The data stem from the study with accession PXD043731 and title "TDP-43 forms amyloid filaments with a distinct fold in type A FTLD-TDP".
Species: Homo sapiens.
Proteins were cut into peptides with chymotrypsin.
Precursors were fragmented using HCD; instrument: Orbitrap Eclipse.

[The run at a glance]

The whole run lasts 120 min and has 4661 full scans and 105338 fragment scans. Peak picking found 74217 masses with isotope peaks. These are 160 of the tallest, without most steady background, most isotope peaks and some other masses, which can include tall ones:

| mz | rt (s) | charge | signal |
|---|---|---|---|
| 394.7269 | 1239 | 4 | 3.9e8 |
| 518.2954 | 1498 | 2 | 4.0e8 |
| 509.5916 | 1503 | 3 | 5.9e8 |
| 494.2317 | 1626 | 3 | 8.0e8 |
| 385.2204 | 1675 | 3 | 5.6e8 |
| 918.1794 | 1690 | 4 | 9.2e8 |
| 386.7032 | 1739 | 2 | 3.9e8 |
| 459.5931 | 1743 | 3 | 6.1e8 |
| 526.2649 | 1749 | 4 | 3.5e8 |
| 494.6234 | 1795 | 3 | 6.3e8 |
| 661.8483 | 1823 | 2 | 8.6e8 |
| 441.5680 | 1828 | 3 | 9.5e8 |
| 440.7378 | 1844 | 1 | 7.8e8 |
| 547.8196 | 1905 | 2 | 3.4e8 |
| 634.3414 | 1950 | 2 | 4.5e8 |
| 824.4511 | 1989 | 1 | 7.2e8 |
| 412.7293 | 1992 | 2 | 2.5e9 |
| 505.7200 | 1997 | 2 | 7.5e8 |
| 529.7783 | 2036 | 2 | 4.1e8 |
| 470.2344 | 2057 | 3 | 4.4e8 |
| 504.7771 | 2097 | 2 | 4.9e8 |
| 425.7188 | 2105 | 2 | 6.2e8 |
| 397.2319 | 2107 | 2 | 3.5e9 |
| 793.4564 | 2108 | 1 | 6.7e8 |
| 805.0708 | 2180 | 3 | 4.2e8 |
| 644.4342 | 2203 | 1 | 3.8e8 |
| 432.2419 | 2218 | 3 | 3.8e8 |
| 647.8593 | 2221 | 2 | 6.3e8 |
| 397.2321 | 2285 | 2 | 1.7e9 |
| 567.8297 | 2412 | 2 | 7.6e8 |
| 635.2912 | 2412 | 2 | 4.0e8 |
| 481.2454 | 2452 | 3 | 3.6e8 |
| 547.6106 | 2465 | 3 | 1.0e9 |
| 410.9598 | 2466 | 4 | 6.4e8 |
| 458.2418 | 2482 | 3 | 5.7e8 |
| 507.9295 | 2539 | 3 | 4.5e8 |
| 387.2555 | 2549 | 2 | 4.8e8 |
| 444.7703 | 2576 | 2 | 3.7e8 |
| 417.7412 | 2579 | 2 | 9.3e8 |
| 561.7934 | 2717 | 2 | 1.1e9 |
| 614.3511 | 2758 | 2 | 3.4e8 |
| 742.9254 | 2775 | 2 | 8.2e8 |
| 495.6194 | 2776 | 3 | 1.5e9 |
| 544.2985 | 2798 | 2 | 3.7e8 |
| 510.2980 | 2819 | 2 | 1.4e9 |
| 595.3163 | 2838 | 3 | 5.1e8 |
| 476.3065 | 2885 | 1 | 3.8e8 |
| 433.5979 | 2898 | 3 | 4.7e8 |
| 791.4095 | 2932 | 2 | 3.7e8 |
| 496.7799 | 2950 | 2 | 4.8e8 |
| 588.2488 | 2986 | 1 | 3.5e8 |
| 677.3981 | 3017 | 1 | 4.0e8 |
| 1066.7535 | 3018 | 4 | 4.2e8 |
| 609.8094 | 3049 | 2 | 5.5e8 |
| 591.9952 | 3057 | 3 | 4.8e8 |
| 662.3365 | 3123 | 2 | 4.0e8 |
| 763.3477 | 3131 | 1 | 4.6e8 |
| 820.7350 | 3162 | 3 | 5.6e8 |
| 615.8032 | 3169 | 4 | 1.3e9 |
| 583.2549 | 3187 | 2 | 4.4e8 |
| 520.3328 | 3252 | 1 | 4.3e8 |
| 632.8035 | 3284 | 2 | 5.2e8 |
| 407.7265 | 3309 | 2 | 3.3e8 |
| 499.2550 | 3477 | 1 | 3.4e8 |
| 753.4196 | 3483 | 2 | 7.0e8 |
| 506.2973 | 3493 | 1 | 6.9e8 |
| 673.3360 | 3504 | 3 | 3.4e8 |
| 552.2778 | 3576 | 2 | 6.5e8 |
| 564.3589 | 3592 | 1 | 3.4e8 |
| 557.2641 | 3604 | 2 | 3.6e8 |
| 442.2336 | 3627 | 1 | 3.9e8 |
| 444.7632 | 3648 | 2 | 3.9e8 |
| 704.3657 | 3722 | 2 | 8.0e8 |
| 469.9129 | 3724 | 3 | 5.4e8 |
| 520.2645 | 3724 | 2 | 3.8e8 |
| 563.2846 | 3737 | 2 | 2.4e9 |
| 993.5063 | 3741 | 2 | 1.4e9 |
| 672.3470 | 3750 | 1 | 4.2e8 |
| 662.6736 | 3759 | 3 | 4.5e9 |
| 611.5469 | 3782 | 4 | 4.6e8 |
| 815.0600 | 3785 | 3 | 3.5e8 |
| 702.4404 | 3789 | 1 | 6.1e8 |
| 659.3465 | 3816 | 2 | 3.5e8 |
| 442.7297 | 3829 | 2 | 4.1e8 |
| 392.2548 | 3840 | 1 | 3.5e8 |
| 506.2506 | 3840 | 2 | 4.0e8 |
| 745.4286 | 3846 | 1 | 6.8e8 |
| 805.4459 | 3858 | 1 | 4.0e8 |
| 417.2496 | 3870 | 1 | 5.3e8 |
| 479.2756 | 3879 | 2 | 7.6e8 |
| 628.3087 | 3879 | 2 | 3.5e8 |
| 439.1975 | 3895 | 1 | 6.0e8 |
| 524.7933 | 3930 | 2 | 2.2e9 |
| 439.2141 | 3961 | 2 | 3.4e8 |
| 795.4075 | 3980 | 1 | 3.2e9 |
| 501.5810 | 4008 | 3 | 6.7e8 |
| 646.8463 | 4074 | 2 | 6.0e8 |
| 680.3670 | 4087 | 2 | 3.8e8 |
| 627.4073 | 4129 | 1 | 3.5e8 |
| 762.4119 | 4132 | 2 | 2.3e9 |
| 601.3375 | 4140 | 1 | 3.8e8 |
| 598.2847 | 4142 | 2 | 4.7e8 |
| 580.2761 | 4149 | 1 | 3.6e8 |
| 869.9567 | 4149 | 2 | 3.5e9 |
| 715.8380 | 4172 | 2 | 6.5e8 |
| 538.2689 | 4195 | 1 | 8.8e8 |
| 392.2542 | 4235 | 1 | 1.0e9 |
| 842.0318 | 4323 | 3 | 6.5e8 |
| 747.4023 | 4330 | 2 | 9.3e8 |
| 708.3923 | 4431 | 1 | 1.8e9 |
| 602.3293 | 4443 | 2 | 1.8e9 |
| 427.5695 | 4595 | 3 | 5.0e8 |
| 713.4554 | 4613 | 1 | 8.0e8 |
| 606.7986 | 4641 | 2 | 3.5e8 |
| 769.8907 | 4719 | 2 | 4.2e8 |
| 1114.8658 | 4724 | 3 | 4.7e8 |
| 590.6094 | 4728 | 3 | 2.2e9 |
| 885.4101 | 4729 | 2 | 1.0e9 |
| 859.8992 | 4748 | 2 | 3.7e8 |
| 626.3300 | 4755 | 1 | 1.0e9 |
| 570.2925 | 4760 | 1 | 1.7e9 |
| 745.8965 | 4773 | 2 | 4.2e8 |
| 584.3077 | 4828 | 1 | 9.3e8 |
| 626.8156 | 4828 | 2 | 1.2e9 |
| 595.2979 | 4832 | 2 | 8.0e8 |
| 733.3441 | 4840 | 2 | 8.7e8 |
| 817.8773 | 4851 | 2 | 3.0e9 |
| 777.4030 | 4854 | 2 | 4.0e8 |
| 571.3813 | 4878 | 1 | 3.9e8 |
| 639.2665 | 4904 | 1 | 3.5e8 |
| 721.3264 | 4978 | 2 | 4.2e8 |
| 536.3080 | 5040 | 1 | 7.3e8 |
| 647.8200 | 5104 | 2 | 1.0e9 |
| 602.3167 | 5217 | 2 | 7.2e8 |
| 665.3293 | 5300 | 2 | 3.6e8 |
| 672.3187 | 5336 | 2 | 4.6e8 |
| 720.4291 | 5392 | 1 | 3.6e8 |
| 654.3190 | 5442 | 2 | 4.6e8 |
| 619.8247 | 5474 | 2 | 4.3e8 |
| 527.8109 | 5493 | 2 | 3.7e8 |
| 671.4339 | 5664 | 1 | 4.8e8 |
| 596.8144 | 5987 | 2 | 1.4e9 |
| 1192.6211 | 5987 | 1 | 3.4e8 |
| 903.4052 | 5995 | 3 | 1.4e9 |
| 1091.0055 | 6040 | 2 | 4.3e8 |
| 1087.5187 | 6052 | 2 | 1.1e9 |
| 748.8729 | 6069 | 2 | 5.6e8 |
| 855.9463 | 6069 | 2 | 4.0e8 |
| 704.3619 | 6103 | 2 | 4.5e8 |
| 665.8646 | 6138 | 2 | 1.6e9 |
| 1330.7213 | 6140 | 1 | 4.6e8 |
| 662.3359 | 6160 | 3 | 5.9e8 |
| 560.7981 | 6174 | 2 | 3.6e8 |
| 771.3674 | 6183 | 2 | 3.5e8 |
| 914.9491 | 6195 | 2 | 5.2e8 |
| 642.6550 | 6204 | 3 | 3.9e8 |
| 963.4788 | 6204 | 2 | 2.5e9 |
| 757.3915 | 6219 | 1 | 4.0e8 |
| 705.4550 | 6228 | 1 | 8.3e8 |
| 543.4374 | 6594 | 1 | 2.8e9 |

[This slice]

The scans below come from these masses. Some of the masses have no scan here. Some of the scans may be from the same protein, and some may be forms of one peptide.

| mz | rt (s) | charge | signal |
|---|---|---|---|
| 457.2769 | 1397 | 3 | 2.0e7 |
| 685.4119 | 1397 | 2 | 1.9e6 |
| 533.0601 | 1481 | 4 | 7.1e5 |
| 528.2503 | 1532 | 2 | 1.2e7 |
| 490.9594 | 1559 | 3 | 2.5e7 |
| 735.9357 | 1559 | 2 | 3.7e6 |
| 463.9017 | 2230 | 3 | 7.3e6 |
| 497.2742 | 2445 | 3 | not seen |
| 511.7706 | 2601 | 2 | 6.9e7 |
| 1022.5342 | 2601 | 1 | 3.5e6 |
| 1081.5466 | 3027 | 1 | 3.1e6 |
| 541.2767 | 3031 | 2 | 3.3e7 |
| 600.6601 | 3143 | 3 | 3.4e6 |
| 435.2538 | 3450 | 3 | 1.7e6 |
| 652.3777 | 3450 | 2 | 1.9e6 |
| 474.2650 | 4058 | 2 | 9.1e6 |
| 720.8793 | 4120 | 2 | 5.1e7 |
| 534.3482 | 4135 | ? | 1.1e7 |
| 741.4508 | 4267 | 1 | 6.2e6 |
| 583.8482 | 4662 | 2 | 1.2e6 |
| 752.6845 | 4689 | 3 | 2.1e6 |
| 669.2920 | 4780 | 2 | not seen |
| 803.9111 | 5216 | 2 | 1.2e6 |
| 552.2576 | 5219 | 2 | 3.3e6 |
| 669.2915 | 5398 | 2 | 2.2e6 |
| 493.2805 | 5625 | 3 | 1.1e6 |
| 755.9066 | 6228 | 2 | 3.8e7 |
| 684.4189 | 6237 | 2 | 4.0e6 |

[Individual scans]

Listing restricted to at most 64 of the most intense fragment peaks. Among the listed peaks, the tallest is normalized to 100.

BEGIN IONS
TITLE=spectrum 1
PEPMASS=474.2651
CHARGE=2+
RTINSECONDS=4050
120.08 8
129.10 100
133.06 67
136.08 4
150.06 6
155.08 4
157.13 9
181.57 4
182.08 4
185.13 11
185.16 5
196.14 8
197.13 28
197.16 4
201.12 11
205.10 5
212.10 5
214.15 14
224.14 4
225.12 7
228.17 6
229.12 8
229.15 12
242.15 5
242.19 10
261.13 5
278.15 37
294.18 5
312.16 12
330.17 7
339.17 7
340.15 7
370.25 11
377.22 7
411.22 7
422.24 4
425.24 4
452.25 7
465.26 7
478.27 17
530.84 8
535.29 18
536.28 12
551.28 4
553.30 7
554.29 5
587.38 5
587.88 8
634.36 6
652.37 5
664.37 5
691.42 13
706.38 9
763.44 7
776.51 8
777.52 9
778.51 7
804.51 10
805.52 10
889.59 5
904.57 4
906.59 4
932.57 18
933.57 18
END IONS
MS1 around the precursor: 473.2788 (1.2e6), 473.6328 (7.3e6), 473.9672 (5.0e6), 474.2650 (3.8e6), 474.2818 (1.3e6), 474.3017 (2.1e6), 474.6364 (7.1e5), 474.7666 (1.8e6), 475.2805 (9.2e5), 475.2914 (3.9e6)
Matched peaks:
m/z 150.06: y1 +M
m/z 278.15: y2 +K
m/z 377.22: y3 +V
m/z 478.27: y4 +T
m/z 706.38: y6 +DI
m/z 242.15: b2 +QL
m/z 261.13: y2-17
m/z 224.14: b2-18
m/z 225.12: b2-17
m/z 339.17: b3-18
m/z 340.15: b3-17
m/z 452.25: b4-18
m/z 553.30: b5-18
m/z 652.37: b6-18
m/z 214.15: a2
m/z 465.26: precursor-18^2
m/z 312.16: int. DIT-18
m/z 330.17: int. DIT
ID: QLDITVKM (confidence 99%)

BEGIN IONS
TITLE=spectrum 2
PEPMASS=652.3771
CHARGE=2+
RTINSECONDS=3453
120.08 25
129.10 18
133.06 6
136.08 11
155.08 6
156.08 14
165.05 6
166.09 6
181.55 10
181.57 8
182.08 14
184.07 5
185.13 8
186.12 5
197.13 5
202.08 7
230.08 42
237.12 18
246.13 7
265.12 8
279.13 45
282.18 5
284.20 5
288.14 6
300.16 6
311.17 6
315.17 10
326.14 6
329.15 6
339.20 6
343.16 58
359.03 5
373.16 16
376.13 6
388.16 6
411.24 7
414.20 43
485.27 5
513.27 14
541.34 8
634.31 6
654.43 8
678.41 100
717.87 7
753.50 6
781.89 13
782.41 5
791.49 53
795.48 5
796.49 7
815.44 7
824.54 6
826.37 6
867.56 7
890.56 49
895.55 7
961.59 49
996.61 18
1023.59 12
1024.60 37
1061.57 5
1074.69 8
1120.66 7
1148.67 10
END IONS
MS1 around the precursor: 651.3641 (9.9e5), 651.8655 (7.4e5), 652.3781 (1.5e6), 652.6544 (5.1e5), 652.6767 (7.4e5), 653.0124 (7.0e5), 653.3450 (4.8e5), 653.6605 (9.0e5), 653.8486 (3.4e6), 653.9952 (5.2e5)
Matched peaks:
m/z 156.08: y1 +H
m/z 678.41: y6
m/z 791.49: y7 +I
m/z 890.56: y8 +V
m/z 961.59: y9 +A
m/z 1074.69: y10 +L
m/z 230.08: b2 +ND
m/z 343.16: b3 +L
m/z 414.20: b4 +A
m/z 513.27: b5 +V
m/z 1148.67: b11
m/z 326.14: b3-17
m/z 202.08: a2
m/z 315.17: a3
m/z 485.27: a5
m/z 185.13: int. LA
m/z 282.18: int. IPA
m/z 284.20: int. LAV
m/z 300.16: int. DLA
ID: NDLAVIPARVVH (confidence 99%)

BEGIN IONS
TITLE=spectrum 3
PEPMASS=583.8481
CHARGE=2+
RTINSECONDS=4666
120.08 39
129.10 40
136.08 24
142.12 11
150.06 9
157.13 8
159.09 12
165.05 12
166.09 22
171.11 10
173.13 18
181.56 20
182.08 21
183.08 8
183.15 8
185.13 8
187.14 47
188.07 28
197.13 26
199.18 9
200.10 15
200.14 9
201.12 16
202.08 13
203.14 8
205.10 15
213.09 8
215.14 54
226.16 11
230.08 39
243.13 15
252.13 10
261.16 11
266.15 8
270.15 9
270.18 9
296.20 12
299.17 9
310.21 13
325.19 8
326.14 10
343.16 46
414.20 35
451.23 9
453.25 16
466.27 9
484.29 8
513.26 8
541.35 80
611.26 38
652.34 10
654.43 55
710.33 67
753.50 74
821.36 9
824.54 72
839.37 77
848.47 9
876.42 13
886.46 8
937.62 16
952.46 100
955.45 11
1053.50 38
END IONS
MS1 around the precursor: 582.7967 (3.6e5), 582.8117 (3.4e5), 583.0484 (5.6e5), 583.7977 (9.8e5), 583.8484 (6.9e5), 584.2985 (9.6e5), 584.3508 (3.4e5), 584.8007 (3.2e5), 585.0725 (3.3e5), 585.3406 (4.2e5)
Against scan 2, this peptide measures about 137.06 Da lighter. Recurring here: that scan's b2, b3, b4 and b5. Shifted by that mass: scan 2's y6 to 541.35 (y5 here), y7 to 654.43 (y6 here), y8 to 753.50 (y7 here), y9 to 824.54 (y8 here), y10 to 937.62 (y9 here).
Matched peaks:
m/z 541.35: y5
m/z 654.43: y6 +I
m/z 753.50: y7 +V
m/z 824.54: y8 +A
m/z 937.62: y9 +L
m/z 230.08: b2 +ND
m/z 343.16: b3 +L
m/z 414.20: b4 +A
m/z 513.26: b5 +V
m/z 326.14: b3-17
m/z 202.08: a2
m/z 310.21: int. VIP
ID: NDLAVIPARVV (confidence 99%)

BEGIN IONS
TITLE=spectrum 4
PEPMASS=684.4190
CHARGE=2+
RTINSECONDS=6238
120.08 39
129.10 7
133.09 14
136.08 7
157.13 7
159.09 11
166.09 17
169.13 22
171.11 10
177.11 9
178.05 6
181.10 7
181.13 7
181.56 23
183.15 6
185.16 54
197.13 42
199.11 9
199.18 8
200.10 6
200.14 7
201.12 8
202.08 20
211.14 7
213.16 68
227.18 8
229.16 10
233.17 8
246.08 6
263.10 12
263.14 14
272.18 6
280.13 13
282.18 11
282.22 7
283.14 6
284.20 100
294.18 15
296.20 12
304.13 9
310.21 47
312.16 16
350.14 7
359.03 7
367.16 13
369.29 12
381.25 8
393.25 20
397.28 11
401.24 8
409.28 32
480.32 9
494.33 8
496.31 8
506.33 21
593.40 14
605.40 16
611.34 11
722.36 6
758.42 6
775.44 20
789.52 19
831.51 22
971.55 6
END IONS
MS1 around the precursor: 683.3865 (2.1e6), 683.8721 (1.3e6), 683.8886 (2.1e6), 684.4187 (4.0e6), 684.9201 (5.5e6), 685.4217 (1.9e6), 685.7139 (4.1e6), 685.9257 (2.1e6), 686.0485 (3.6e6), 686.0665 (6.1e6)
Matched peaks:
m/z 166.09: y1 +F
m/z 280.13: y2 +N
m/z 367.16: y3 +S
m/z 775.44: y7
m/z 971.55: y9 +PV
m/z 213.16: b2 +VI
m/z 284.20: b3 +A
m/z 397.28: b4 +L
m/z 494.33: b5 +P
m/z 593.40: b6 +V
m/z 789.52: b8 +PV
m/z 263.10: y2-17
m/z 350.14: y3-17
m/z 185.16: a2
m/z 369.29: a4
m/z 169.13: int. PV-28
m/z 183.15: int. LP-28
m/z 197.13: int. PV
m/z 202.08: int. SN
m/z 211.14: int. LP
m/z 282.18: int. ALP
m/z 294.18: int. PVP
m/z 296.20: int. VPV
m/z 310.21: int. LPV
m/z 381.25: int. ALPV
m/z 393.25: int. PVPV
m/z 409.28: int. VPVI
m/z 496.31: int. PVIVS
m/z 506.33: int. PVPVI
m/z 605.40: int. PVPVIV
m/z 120.08: imm(F)
ID: VIALPVPVIVSNF (confidence 99%)

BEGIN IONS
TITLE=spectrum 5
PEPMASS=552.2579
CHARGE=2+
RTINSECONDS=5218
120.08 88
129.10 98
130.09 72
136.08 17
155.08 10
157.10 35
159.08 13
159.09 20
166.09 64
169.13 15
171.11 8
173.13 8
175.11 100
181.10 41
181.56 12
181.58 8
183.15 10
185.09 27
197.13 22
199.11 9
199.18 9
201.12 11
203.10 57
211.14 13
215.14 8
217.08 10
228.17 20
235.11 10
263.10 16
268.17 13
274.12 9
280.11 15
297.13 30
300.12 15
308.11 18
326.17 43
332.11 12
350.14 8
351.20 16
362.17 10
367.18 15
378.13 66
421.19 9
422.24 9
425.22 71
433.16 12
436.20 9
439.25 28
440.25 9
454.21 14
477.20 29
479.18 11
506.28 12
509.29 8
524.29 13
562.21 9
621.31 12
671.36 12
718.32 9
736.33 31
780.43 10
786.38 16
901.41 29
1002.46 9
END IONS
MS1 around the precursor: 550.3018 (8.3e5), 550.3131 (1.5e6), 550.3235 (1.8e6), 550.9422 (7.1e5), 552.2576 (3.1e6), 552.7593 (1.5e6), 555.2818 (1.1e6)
Matched peaks:
m/z 166.09: y1 +F
m/z 297.13: y2 +M
m/z 425.22: y3 +K
m/z 524.29: y4 +V
m/z 671.36: y5 +F
m/z 786.38: y6 +D
m/z 901.41: y7 +D
m/z 1002.46: y8 +T
m/z 203.10: b2 +TT
m/z 433.16: b4 +DD
m/z 506.28: y4-18
m/z 185.09: b2-18
m/z 300.12: b3-18
m/z 562.21: b5-18
m/z 175.11: a2
m/z 332.11: int. TDD
m/z 362.17: int. DFV
m/z 378.13: int. DDF
m/z 477.20: int. DDFV
m/z 479.18: int. TDDF
m/z 120.08: imm(F)
ID: TTDDFVKMF (confidence 99%)

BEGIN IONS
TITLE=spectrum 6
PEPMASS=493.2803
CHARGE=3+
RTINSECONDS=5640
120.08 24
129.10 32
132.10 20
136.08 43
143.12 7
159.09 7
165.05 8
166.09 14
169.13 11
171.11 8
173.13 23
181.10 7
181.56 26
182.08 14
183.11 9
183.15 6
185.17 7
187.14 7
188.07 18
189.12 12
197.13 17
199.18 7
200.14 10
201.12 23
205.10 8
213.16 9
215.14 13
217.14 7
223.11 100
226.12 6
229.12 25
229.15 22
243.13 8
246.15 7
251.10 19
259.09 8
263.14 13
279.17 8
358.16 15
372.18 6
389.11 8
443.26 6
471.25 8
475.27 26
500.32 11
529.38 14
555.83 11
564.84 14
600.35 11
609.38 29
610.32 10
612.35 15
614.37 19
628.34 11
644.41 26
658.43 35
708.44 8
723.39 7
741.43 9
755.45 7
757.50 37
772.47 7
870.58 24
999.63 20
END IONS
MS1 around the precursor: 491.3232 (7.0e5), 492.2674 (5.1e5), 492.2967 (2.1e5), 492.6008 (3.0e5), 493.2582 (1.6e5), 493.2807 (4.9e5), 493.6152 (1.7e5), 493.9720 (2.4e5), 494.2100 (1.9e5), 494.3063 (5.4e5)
Matched peaks:
m/z 132.10: y1 +L
m/z 529.38: y4 +IRK
m/z 658.43: y5 +E
m/z 757.50: y6 +V
m/z 870.58: y7 +L
m/z 999.63: y8 +E
m/z 500.32: y8^2
m/z 564.84: y9^2 +E
m/z 614.37: y10^2 +V
m/z 251.10: b2 +SY
m/z 200.14: y3-17^2
m/z 555.83: y9-18^2
m/z 223.11: a2
m/z 358.16: int. VEE
m/z 372.18: int. EEL
m/z 471.25: int. VEEL
m/z 136.08: imm(Y)
ID: SYVEELVEIRKL (confidence 99%)
Probable second peptide in the scan: LRLPEVQGVSRIL (3+, m/z 493.97): b5 609.38, y6 644.41, b6 708.44, y7 772.47

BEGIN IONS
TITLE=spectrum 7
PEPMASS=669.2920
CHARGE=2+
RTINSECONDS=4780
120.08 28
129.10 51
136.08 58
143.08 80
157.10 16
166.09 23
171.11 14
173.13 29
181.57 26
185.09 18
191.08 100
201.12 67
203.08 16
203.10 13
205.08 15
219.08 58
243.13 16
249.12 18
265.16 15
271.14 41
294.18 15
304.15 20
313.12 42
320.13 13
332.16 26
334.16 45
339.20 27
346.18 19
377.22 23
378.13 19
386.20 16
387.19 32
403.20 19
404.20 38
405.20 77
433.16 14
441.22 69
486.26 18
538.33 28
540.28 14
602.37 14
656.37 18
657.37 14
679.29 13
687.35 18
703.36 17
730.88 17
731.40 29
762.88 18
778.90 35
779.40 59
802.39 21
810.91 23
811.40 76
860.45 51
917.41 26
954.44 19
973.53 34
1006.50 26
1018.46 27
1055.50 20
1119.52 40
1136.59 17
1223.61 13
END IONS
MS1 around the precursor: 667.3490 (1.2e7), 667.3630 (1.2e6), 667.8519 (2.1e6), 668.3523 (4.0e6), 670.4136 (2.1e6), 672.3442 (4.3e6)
Matched peaks:
m/z 166.09: y1 +F
m/z 313.12: y2 +M(ox)
m/z 441.22: y3 +K
m/z 540.28: y4 +V
m/z 687.35: y5 +F
m/z 802.39: y6 +D
m/z 917.41: y7 +D
m/z 1018.46: y8 +T
m/z 1119.52: y9 +T
m/z 219.08: b2 +SM
m/z 320.13: b3 +T
m/z 249.12: y2-64
m/z 1055.50: y9-64
m/z 191.08: a2
m/z 378.13: int. DDF
m/z 433.16: int. TTDD
m/z 120.08: imm(F)
ID: SMTTDDFVKM(ox)F (confidence 99%)

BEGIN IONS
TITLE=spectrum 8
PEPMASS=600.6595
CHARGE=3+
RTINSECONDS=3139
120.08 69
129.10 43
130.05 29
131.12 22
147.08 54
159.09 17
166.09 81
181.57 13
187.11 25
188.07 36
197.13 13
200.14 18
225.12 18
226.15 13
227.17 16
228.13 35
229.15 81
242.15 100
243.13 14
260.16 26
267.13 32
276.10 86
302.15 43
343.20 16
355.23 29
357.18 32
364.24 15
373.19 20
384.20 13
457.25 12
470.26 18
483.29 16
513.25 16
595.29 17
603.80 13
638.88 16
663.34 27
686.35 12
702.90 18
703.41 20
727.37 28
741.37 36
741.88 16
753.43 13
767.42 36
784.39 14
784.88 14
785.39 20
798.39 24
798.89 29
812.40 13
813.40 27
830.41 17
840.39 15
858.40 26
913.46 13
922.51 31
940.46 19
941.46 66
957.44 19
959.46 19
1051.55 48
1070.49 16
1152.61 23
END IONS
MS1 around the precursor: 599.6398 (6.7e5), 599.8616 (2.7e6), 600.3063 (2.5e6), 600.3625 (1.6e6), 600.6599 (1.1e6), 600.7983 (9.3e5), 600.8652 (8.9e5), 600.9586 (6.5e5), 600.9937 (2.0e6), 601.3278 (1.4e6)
Matched peaks:
m/z 166.09: y1 +F
m/z 267.13: y2 +T
m/z 242.15: b2 +LQ
m/z 355.23: b3 +L
m/z 483.29: b4 +Q
m/z 702.90: b13^2
m/z 767.42: b14^2 +E
m/z 225.12: b2-17
m/z 228.13: int. GAV
m/z 357.18: int. GAVE
m/z 120.08: imm(F)
m/z 703.41: b13^2+i
ID: LQLQPKPRSGAVEETF (confidence 90%)

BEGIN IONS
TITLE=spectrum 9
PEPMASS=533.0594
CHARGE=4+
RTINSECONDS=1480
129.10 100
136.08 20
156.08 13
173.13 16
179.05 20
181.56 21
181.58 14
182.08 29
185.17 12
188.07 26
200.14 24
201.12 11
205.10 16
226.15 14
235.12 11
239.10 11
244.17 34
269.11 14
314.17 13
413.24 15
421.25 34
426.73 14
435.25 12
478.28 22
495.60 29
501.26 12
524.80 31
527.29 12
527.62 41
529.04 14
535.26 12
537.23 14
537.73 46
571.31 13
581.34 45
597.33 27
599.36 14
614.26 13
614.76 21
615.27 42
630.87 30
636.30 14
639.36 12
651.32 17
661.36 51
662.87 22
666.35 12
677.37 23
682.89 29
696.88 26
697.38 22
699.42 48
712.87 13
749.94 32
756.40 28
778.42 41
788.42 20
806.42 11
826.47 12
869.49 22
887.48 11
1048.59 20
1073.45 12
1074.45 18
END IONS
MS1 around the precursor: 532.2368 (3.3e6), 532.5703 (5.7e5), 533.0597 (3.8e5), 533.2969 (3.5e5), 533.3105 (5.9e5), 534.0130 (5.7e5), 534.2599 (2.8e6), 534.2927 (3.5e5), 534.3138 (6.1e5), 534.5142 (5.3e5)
Matched peaks:
m/z 244.17: y2 +PK
m/z 478.28: y4 +PH
m/z 677.37: y6 +AQ
m/z 778.42: y7 +T
m/z 1048.59: y10 +AAK
m/z 524.80: y10^2
m/z 581.34: y11^2 +I
m/z 630.87: y12^2 +V
m/z 200.14: b2 +KA
m/z 571.31: b6
m/z 756.40: b8 +AN
m/z 869.49: b9 +I
m/z 435.25: b9^2
m/z 129.10: y1-18
m/z 226.15: y2-18
m/z 426.73: b9-17^2
ID: KAAKDGANIVIAAKTAQPHPK (confidence 99%)

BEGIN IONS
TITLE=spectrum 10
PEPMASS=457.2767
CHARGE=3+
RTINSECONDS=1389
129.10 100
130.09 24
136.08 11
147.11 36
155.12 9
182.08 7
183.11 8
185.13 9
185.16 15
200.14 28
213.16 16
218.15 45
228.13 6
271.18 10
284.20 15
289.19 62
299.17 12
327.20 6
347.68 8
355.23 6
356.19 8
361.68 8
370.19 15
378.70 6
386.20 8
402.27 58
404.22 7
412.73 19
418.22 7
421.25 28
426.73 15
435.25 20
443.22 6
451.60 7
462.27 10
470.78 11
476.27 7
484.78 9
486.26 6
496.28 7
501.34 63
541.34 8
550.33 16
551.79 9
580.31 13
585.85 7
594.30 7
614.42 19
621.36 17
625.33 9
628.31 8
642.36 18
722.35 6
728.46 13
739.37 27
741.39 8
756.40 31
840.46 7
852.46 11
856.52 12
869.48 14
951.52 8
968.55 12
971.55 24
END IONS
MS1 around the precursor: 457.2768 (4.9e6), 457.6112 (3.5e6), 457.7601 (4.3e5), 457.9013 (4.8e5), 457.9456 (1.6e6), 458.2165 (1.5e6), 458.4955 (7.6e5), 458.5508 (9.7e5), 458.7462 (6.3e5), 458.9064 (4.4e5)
Compared with scan 9, the neutral mass is about 759.40 Da lighter. Recurring here: scan 9's b2, b8, b9 and b9^2. Shifted by that mass: scan 9's y10 to 289.19 (y3 here).
Matched peaks:
m/z 147.11: y1 +K
m/z 218.15: y2 +A
m/z 289.19: y3 +A
m/z 402.27: y4 +I
m/z 501.34: y5 +V
m/z 614.42: y6 +I
m/z 728.46: y7 +N
m/z 856.52: y9 +GA
m/z 971.55: y10 +D
m/z 550.33: y11^2 +K
m/z 585.85: y12^2 +A
m/z 621.36: y13^2 +A
m/z 200.14: b2 +KA
m/z 271.18: b3 +A
m/z 642.36: b7
m/z 756.40: b8 +N
m/z 378.70: b8^2
m/z 869.48: b9 +I
m/z 435.25: b9^2
m/z 968.55: b10 +V
m/z 484.78: b10^2
m/z 129.10: y1-18
m/z 130.09: y1-17
m/z 183.11: b2-17
m/z 496.28: b5-18
m/z 625.33: b7-17
m/z 739.37: b8-17
m/z 370.19: b8-17^2
m/z 852.46: b9-17
m/z 426.73: b9-17^2
m/z 951.52: b10-17
m/z 476.27: b10-17^2
m/z 451.60: precursor-17^3
m/z 185.13: int. IA
m/z 185.16: int. IV-28
m/z 213.16: int. IV
m/z 228.13: int. NI
m/z 284.20: int. VIA
m/z 299.17: int. ANI
m/z 327.20: int. NIV
m/z 355.23: int. VIAA
m/z 356.19: int. GANI
m/z 386.20: int. AAKD
ID: KAAKDGANIVIAAK (confidence 99%)

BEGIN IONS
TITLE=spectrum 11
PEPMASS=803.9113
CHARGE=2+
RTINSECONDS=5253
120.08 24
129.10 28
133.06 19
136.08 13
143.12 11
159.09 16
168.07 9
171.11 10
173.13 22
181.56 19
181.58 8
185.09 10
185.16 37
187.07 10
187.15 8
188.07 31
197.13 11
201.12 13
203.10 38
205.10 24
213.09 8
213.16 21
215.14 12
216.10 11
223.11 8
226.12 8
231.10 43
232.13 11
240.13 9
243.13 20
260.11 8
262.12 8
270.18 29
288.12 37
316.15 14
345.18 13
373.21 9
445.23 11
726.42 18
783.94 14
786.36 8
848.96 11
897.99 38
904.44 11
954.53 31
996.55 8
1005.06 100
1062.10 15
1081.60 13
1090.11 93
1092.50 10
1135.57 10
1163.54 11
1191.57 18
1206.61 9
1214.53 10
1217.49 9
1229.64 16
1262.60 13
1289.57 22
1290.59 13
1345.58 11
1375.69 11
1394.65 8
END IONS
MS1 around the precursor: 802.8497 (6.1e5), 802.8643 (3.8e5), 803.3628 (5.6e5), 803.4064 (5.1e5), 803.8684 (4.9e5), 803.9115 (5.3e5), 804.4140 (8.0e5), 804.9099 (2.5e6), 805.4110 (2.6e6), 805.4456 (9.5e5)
Matched peaks:
m/z 133.06: y1 +N
m/z 232.13: y2 +V
m/z 1135.57: y10
m/z 1206.61: y11 +A
m/z 1394.65: y13 +GM
m/z 213.16: b2 +VL
m/z 270.18: b3 +G
m/z 1191.57: b11
m/z 1375.69: b13 +IA
m/z 185.16: a2
m/z 120.08: imm(F)
ID: VLGMAEEFKGEIAVN (confidence 95%)

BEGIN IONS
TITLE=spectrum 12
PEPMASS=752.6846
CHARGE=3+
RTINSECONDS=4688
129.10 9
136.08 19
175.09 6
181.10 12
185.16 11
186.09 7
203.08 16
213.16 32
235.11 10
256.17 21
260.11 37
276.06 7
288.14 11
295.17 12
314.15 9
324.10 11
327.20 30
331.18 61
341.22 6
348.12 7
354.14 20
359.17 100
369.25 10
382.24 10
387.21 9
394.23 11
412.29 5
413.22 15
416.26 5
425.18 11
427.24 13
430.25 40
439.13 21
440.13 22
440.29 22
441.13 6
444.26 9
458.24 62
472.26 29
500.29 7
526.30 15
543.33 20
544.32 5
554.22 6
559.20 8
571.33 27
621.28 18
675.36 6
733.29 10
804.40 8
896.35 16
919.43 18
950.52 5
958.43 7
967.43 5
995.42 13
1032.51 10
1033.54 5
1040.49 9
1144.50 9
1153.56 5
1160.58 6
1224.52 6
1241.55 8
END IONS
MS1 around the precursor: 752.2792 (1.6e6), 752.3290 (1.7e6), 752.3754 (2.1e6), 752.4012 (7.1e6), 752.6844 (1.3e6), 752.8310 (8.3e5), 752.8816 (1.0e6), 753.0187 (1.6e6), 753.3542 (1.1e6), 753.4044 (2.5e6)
Matched peaks:
m/z 416.26: y3 +RQL
m/z 544.32: y4 +Q
m/z 675.36: y5 +M
m/z 804.40: y6 +E
m/z 919.43: y7 +D
m/z 1032.51: y8 +L
m/z 1160.58: y9 +Q
m/z 733.29: b6
m/z 896.35: b7 +Y
m/z 995.42: b8 +V
m/z 1224.52: b10 +TQ
m/z 526.30: y4-18
m/z 967.43: a8
m/z 136.08: imm(Y)
ID: ATRC(cam)DEYVTQLDEMQRQL (confidence 90%)

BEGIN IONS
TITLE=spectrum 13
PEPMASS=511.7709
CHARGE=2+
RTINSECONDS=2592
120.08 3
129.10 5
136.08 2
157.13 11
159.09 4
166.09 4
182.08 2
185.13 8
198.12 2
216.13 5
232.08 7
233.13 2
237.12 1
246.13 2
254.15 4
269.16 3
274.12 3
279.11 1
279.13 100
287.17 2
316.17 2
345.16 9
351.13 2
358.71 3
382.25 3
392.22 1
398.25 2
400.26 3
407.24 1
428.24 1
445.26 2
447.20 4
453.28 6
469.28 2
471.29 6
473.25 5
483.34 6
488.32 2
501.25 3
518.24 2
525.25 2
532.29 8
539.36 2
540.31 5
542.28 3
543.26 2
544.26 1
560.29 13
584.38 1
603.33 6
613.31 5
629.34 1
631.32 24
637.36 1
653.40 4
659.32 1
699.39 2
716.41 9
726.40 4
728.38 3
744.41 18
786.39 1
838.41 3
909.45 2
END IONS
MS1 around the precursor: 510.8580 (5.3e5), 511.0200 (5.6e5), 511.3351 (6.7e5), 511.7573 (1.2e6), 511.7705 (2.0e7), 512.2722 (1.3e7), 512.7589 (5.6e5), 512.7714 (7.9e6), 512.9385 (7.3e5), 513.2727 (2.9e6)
Matched peaks:
m/z 182.08: y1 +Y
m/z 279.13: y2 +P
m/z 392.22: y3 +I
m/z 838.41: y7
m/z 909.45: y8 +A
m/z 185.13: b2 +LA
m/z 400.26: b4 +SK
m/z 471.29: b5 +A
m/z 631.32: b6 +C(cam)
m/z 316.17: b6^2
m/z 744.41: b7 +I
m/z 254.15: b3-18
m/z 382.25: b4-18
m/z 453.28: b5-18
m/z 613.31: b6-18
m/z 726.40: b7-18
m/z 157.13: a2
m/z 603.33: a6
m/z 716.41: a7
m/z 198.12: int. SK-18
m/z 216.13: int. SK
m/z 232.08: int. AC(cam)
m/z 246.13: int. C(cam)I-28
m/z 269.16: int. ASK-18
m/z 274.12: int. C(cam)I
m/z 287.17: int. ASK
m/z 345.16: int. AC(cam)I
m/z 447.20: int. SKAC(cam)
m/z 473.25: int. KAC(cam)I
m/z 136.08: imm(Y)
ID: LASKAC(cam)IPY (confidence 99%)

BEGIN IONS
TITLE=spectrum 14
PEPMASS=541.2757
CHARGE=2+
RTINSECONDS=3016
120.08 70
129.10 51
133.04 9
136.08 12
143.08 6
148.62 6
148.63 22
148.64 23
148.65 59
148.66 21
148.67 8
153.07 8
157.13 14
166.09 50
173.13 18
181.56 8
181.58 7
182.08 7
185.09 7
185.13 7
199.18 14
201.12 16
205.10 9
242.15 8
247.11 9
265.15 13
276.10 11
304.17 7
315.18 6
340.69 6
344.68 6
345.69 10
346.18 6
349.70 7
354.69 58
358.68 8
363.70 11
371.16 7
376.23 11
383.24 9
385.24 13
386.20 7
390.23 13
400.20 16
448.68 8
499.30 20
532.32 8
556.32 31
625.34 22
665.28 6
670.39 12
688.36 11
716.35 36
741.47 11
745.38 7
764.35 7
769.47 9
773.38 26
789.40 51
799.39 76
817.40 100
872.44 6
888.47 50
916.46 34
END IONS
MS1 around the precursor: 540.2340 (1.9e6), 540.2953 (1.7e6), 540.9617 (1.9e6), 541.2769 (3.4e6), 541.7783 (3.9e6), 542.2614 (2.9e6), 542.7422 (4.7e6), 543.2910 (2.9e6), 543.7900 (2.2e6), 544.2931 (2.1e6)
Matched peaks:
m/z 166.09: y1 +F
m/z 265.15: y2 +V
m/z 315.18: b3 +TGR
m/z 499.30: b5 +LA
m/z 556.32: b6 +G
m/z 716.35: b7 +C(cam)
m/z 358.68: b7^2
m/z 817.40: b8 +T
m/z 916.46: b9 +V
m/z 799.39: b8-18
m/z 400.20: b8-18^2
m/z 688.36: a7
m/z 789.40: a8
m/z 888.47: a9
m/z 242.15: int. LAG
m/z 120.08: imm(F)
m/z 133.04: imm(C(cam))
ID: TGRLAGC(cam)TVF (confidence 99%)

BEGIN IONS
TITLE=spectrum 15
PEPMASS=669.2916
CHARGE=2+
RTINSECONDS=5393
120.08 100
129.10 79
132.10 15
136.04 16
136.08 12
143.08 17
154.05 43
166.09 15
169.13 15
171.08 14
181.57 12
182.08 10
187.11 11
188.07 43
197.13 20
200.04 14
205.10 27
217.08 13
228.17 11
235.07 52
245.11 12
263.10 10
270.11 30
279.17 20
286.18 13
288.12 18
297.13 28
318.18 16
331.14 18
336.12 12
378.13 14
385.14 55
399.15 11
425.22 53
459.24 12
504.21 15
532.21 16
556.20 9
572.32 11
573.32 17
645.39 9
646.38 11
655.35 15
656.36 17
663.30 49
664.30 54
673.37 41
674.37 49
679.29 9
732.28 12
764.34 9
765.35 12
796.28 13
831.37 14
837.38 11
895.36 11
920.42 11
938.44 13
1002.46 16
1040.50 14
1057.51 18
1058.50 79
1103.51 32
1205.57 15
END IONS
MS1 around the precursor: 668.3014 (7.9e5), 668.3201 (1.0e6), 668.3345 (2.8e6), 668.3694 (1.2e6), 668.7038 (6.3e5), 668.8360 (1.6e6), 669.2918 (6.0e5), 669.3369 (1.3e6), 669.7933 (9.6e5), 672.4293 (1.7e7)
Compared with scan 5, this peptide measures about 234.07 Da heavier. Recurring here: scan 5's y1, y2, y3 and y8.
Matched peaks:
m/z 166.09: y1 +F
m/z 297.13: y2 +M
m/z 425.22: y3 +K
m/z 1002.46: y8
m/z 1103.51: y9 +T
m/z 235.07: b2 +SM(ox)
m/z 336.12: b3 +T
m/z 171.08: b2-64
m/z 796.28: b7-18
m/z 895.36: b8-18
m/z 378.13: int. DDF
m/z 120.08: imm(F)
ID: SM(ox)TTDDFVKMF (confidence 99%)

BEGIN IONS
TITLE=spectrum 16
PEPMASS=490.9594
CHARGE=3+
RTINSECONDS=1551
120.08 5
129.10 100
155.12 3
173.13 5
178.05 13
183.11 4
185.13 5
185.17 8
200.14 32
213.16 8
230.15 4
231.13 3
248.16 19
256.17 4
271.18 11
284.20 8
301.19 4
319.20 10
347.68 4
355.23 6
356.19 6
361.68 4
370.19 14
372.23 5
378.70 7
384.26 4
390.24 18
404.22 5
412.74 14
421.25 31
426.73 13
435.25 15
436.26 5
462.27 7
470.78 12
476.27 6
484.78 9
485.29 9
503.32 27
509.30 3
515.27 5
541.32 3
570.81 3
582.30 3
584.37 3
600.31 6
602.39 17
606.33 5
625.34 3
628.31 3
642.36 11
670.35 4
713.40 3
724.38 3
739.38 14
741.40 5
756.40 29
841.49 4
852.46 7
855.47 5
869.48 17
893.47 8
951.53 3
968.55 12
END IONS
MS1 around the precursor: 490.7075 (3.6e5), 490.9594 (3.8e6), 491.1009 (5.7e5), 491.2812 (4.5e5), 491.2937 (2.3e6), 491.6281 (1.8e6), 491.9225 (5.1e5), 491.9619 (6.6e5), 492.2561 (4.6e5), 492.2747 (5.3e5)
Relative to scan 10, this peptide measures about 101.05 Da heavier. The peaks in common include scan 10's b3, b7, b8, b8^2, b9, b9^2, b10 and b10^2. Moved by the same mass: that scan's y1 to 248.16 (y2 here), y2 to 319.20 (y3 here), y3 to 390.24 (y4 here), y4 to 503.32 (y5 here), y5 to 602.39 (y6 here).
Matched peaks:
m/z 248.16: y2 +KT
m/z 319.20: y3 +A
m/z 390.24: y4 +A
m/z 503.32: y5 +I
m/z 602.39: y6 +V
m/z 200.14: b2 +KA
m/z 271.18: b3 +A
m/z 642.36: b7
m/z 756.40: b8 +N
m/z 378.70: b8^2
m/z 869.48: b9 +I
m/z 435.25: b9^2
m/z 968.55: b10 +V
m/z 484.78: b10^2
m/z 541.32: b11^2 +I
m/z 230.15: y2-18
m/z 231.13: y2-17
m/z 301.19: y3-18
m/z 372.23: y4-18
m/z 584.37: y6-18
m/z 470.78: y10-17^2
m/z 183.11: b2-17
m/z 625.34: b7-17
m/z 739.38: b8-17
m/z 370.19: b8-17^2
m/z 852.46: b9-17
m/z 426.73: b9-17^2
m/z 951.53: b10-17
m/z 476.27: b10-17^2
m/z 841.49: a9
m/z 185.13: int. IA
m/z 185.17: int. IV-28
m/z 213.16: int. IV
m/z 256.17: int. IAA
m/z 284.20: int. VIA
m/z 355.23: int. VIAA
m/z 356.19: int. GANI
m/z 384.26: int. IAAK
ID: KAAKDGANIVIAAKT (confidence 99%)

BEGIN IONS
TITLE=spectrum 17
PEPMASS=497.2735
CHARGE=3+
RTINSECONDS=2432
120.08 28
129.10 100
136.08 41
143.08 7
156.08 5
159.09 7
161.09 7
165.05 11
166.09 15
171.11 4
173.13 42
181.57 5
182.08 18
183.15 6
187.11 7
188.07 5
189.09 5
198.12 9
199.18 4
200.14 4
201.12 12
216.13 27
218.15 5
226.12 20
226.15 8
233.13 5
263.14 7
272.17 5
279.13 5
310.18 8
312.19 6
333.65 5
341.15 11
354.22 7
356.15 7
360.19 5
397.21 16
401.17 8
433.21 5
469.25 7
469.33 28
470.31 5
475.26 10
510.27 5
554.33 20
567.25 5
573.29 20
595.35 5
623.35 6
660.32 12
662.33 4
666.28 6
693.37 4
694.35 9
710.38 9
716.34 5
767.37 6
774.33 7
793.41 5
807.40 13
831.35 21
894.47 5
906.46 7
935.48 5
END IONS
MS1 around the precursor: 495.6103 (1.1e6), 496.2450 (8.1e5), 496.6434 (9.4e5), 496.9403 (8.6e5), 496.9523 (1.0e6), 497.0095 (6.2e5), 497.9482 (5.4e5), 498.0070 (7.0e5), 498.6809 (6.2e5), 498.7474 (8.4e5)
Matched peaks:
m/z 182.08: y1 +Y
m/z 310.18: y2 +K
m/z 397.21: y3 +S
m/z 595.35: y5 +VV
m/z 710.38: y6 +D
m/z 935.48: y8 +PQ
m/z 201.12: b2 +SL
m/z 554.33: b5 +KPQ
m/z 894.47: b8 +PQD
m/z 312.19: b3-17
m/z 173.13: a2
m/z 341.15: int. PQD
m/z 354.22: int. KPQ
m/z 136.08: imm(Y)
ID: SLKPQPQDVVSKY as its M+1 isotope (confidence 99%)

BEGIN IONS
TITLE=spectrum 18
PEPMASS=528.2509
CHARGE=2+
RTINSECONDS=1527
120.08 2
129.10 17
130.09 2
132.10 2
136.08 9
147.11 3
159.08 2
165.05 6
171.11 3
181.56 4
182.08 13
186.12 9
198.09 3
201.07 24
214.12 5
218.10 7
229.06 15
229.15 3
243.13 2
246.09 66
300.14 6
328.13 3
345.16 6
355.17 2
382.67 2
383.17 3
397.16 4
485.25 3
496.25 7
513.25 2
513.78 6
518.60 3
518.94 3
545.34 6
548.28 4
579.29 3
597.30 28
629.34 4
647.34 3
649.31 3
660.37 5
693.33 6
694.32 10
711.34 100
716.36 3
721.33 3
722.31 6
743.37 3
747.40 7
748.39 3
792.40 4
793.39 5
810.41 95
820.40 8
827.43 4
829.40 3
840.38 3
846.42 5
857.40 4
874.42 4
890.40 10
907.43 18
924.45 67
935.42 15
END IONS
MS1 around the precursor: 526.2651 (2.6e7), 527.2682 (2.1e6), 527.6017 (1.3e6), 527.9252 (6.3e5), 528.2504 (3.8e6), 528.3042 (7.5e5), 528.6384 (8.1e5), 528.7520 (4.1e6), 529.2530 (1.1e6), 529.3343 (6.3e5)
Matched peaks:
m/z 182.08: y1 +Y
m/z 496.25: y4 +RGT
m/z 597.30: y5 +T
m/z 711.34: y6 +N
m/z 810.41: y7 +V
m/z 924.45: y8 +N
m/z 246.09: b2 +MN
m/z 345.16: b3 +V
m/z 716.36: b6 +NTR
m/z 874.42: b8 +GT
m/z 579.29: y5-18
m/z 693.33: y6-18
m/z 694.32: y6-17
m/z 792.40: y7-18
m/z 793.39: y7-17
m/z 907.43: y8-17
m/z 229.06: b2-17
m/z 328.13: b3-17
m/z 857.40: b8-17
m/z 218.10: a2
m/z 846.42: a8
m/z 159.08: int. GT
m/z 186.12: int. NV-28
m/z 214.12: int. NV
m/z 136.08: imm(Y)
ID: MNVNTRGTY (confidence 99%)

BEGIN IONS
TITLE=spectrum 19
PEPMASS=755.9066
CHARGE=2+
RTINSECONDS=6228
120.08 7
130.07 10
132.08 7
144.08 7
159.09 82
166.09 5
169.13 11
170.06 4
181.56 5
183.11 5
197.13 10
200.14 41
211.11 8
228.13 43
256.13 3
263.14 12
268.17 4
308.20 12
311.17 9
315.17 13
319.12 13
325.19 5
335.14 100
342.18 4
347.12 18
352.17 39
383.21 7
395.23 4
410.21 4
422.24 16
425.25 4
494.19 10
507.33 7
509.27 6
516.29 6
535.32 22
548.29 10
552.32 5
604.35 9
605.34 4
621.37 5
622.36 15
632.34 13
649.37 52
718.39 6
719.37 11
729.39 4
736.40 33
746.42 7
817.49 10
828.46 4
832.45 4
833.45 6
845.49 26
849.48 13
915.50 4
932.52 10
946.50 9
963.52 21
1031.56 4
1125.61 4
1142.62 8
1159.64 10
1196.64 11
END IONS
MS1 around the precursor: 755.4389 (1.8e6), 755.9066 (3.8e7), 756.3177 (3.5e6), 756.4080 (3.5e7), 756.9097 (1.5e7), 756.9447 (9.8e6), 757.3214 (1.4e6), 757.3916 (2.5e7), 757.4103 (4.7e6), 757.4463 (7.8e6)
Matched peaks:
m/z 166.09: y1 +F
m/z 352.17: y2 +W
m/z 548.29: y4 +PV
m/z 1196.64: y10
m/z 228.13: b2 +NI
m/z 315.17: b3 +S
m/z 509.27: b5 +PP
m/z 622.36: b6 +L
m/z 736.40: b7 +N
m/z 849.48: b8 +L
m/z 963.52: b9 +N
m/z 1159.64: b11 +PV
m/z 211.11: b2-17
m/z 604.35: b6-18
m/z 718.39: b7-18
m/z 719.37: b7-17
m/z 832.45: b8-17
m/z 946.50: b9-17
m/z 1142.62: b11-17
m/z 200.14: a2
m/z 169.13: int. PV-28
m/z 197.13: int. PV
m/z 308.20: int. PPL
m/z 311.17: int. NPV
m/z 325.19: int. PLN
m/z 342.18: int. NLN
m/z 383.21: int. PVW
m/z 395.23: int. ISPP
m/z 422.24: int. PPLN
m/z 535.32: int. PPLNL
m/z 552.32: int. PLNLN
m/z 649.37: int. PPLNLN
m/z 120.08: imm(F)
m/z 159.09: imm(W)
ID: NISPPLNLNPVWF (confidence 99%)

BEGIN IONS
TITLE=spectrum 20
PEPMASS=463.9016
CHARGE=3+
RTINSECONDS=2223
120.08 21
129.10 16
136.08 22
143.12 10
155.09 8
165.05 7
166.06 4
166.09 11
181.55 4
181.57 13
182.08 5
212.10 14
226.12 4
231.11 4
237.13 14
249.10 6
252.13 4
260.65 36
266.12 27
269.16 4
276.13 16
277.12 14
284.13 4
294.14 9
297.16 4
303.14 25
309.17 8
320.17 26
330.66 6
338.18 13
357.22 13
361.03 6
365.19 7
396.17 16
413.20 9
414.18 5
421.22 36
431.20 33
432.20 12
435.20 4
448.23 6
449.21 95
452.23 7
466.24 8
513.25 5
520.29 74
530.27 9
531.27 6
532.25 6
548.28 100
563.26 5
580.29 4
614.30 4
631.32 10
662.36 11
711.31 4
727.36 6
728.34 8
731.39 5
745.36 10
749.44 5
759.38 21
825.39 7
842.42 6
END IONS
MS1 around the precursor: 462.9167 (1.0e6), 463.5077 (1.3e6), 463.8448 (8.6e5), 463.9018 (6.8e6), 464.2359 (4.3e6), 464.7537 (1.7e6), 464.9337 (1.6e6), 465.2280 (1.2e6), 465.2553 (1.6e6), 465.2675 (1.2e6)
Matched peaks:
m/z 166.09: y1 +F
m/z 294.14: y2 +Q
m/z 431.20: y3 +H
m/z 530.27: y4 +V
m/z 631.32: y5 +T
m/z 745.36: y6 +N
m/z 842.42: y7 +P
m/z 320.17: b2 +YR
m/z 449.21: b3 +E
m/z 548.28: b4 +V
m/z 759.38: b6 +PN
m/z 276.13: y2-18
m/z 277.12: y2-17
m/z 414.18: y3-17
m/z 513.25: y4-17
m/z 614.30: y5-17
m/z 727.36: y6-18
m/z 728.34: y6-17
m/z 825.39: y7-17
m/z 413.20: y7-17^2
m/z 303.14: b2-17
m/z 421.22: a3
m/z 520.29: a4
m/z 731.39: a6
m/z 212.10: int. PN
m/z 237.13: int. VH
m/z 266.12: int. HQ
m/z 338.18: int. TVH
m/z 365.19: int. VHQ
m/z 452.23: int. NTVH
m/z 466.24: int. TVHQ
m/z 120.08: imm(F)
m/z 136.08: imm(Y)
ID: YREVPNTVHQF (confidence 99%)

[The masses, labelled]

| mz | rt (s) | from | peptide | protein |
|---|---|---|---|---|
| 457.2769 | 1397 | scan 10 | KAAKDGANIVIAAK | HSDL2 |
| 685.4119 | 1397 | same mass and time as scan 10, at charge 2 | KAAKDGANIVIAAK | HSDL2 |
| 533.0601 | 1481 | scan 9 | KAAKDGANIVIAAKTAQPHPK | HSDL2 |
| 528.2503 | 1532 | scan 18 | MNVNTRGTY | HSDL2 |
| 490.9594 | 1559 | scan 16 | KAAKDGANIVIAAKT | HSDL2 |
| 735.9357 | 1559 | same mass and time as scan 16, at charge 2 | KAAKDGANIVIAAKT | HSDL2 |
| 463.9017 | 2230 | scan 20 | YREVPNTVHQF | NDUFA6 |
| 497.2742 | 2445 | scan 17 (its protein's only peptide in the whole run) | SLKPQPQDVVSKY as its M+1 isotope | CEBPZ (rests on one peptide) |
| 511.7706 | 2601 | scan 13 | LASKAC(cam)IPY | HSDL2 |
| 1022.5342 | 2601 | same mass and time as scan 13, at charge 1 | LASKAC(cam)IPY | HSDL2 |
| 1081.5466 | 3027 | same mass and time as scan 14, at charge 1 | TGRLAGC(cam)TVF | HSDL2 |
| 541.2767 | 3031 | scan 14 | TGRLAGC(cam)TVF | HSDL2 |
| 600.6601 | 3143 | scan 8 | LQLQPKPRSGAVEETF | HSDL2 |
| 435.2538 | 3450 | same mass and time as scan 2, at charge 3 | NDLAVIPARVVH | DEF8 |
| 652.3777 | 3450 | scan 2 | NDLAVIPARVVH | DEF8 |
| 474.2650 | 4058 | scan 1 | QLDITVKM | NDUFA6 |
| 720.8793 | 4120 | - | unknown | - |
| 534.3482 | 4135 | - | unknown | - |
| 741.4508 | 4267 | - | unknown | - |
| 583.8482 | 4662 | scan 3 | NDLAVIPARVV | DEF8 |
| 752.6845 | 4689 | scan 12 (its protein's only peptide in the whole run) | ATRC(cam)DEYVTQLDEMQRQL | BICD1 (rests on one peptide) |
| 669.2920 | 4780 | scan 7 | SMTTDDFVKM(ox)F | HSDL2 |
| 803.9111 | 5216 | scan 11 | VLGMAEEFKGEIAVN | HSDL2 |
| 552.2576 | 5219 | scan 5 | TTDDFVKMF | HSDL2 |
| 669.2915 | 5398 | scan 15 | SM(ox)TTDDFVKMF | HSDL2 |
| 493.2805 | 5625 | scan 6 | SYVEELVEIRKL | DEF8 |
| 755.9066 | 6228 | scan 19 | NISPPLNLNPVWF | HSDL2 |
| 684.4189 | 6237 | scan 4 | VIALPVPVIVSNF | KCND2 (or a close relative) |

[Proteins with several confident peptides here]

- Scans 1 and 20: 2 peptides of NADH dehydrogenase [ubiquinone] 1 alpha subcomplex subunit 6 (NDUFA6, P56556). These scans cover residues 40-58 of its 128 residues.
- Scans 2, 3 and 6: 3 peptides of Differentially expressed in FDCP 8 homolog (DEF8, Q6ZN54). These scans cover residues 311-322 and 359-370 of its 512 residues.
- Scans 5, 7, 8, 9, 10, 11, 13, 14, 15, 16, 18 and 19: 11 peptides of Hydroxysteroid dehydrogenase-like protein 2 (HSDL2, Q6YN16). These scans cover residues 5-14, 29-49, 122-139, 150-162, 179-193, 299-314 and 370-380 of its 418 residues.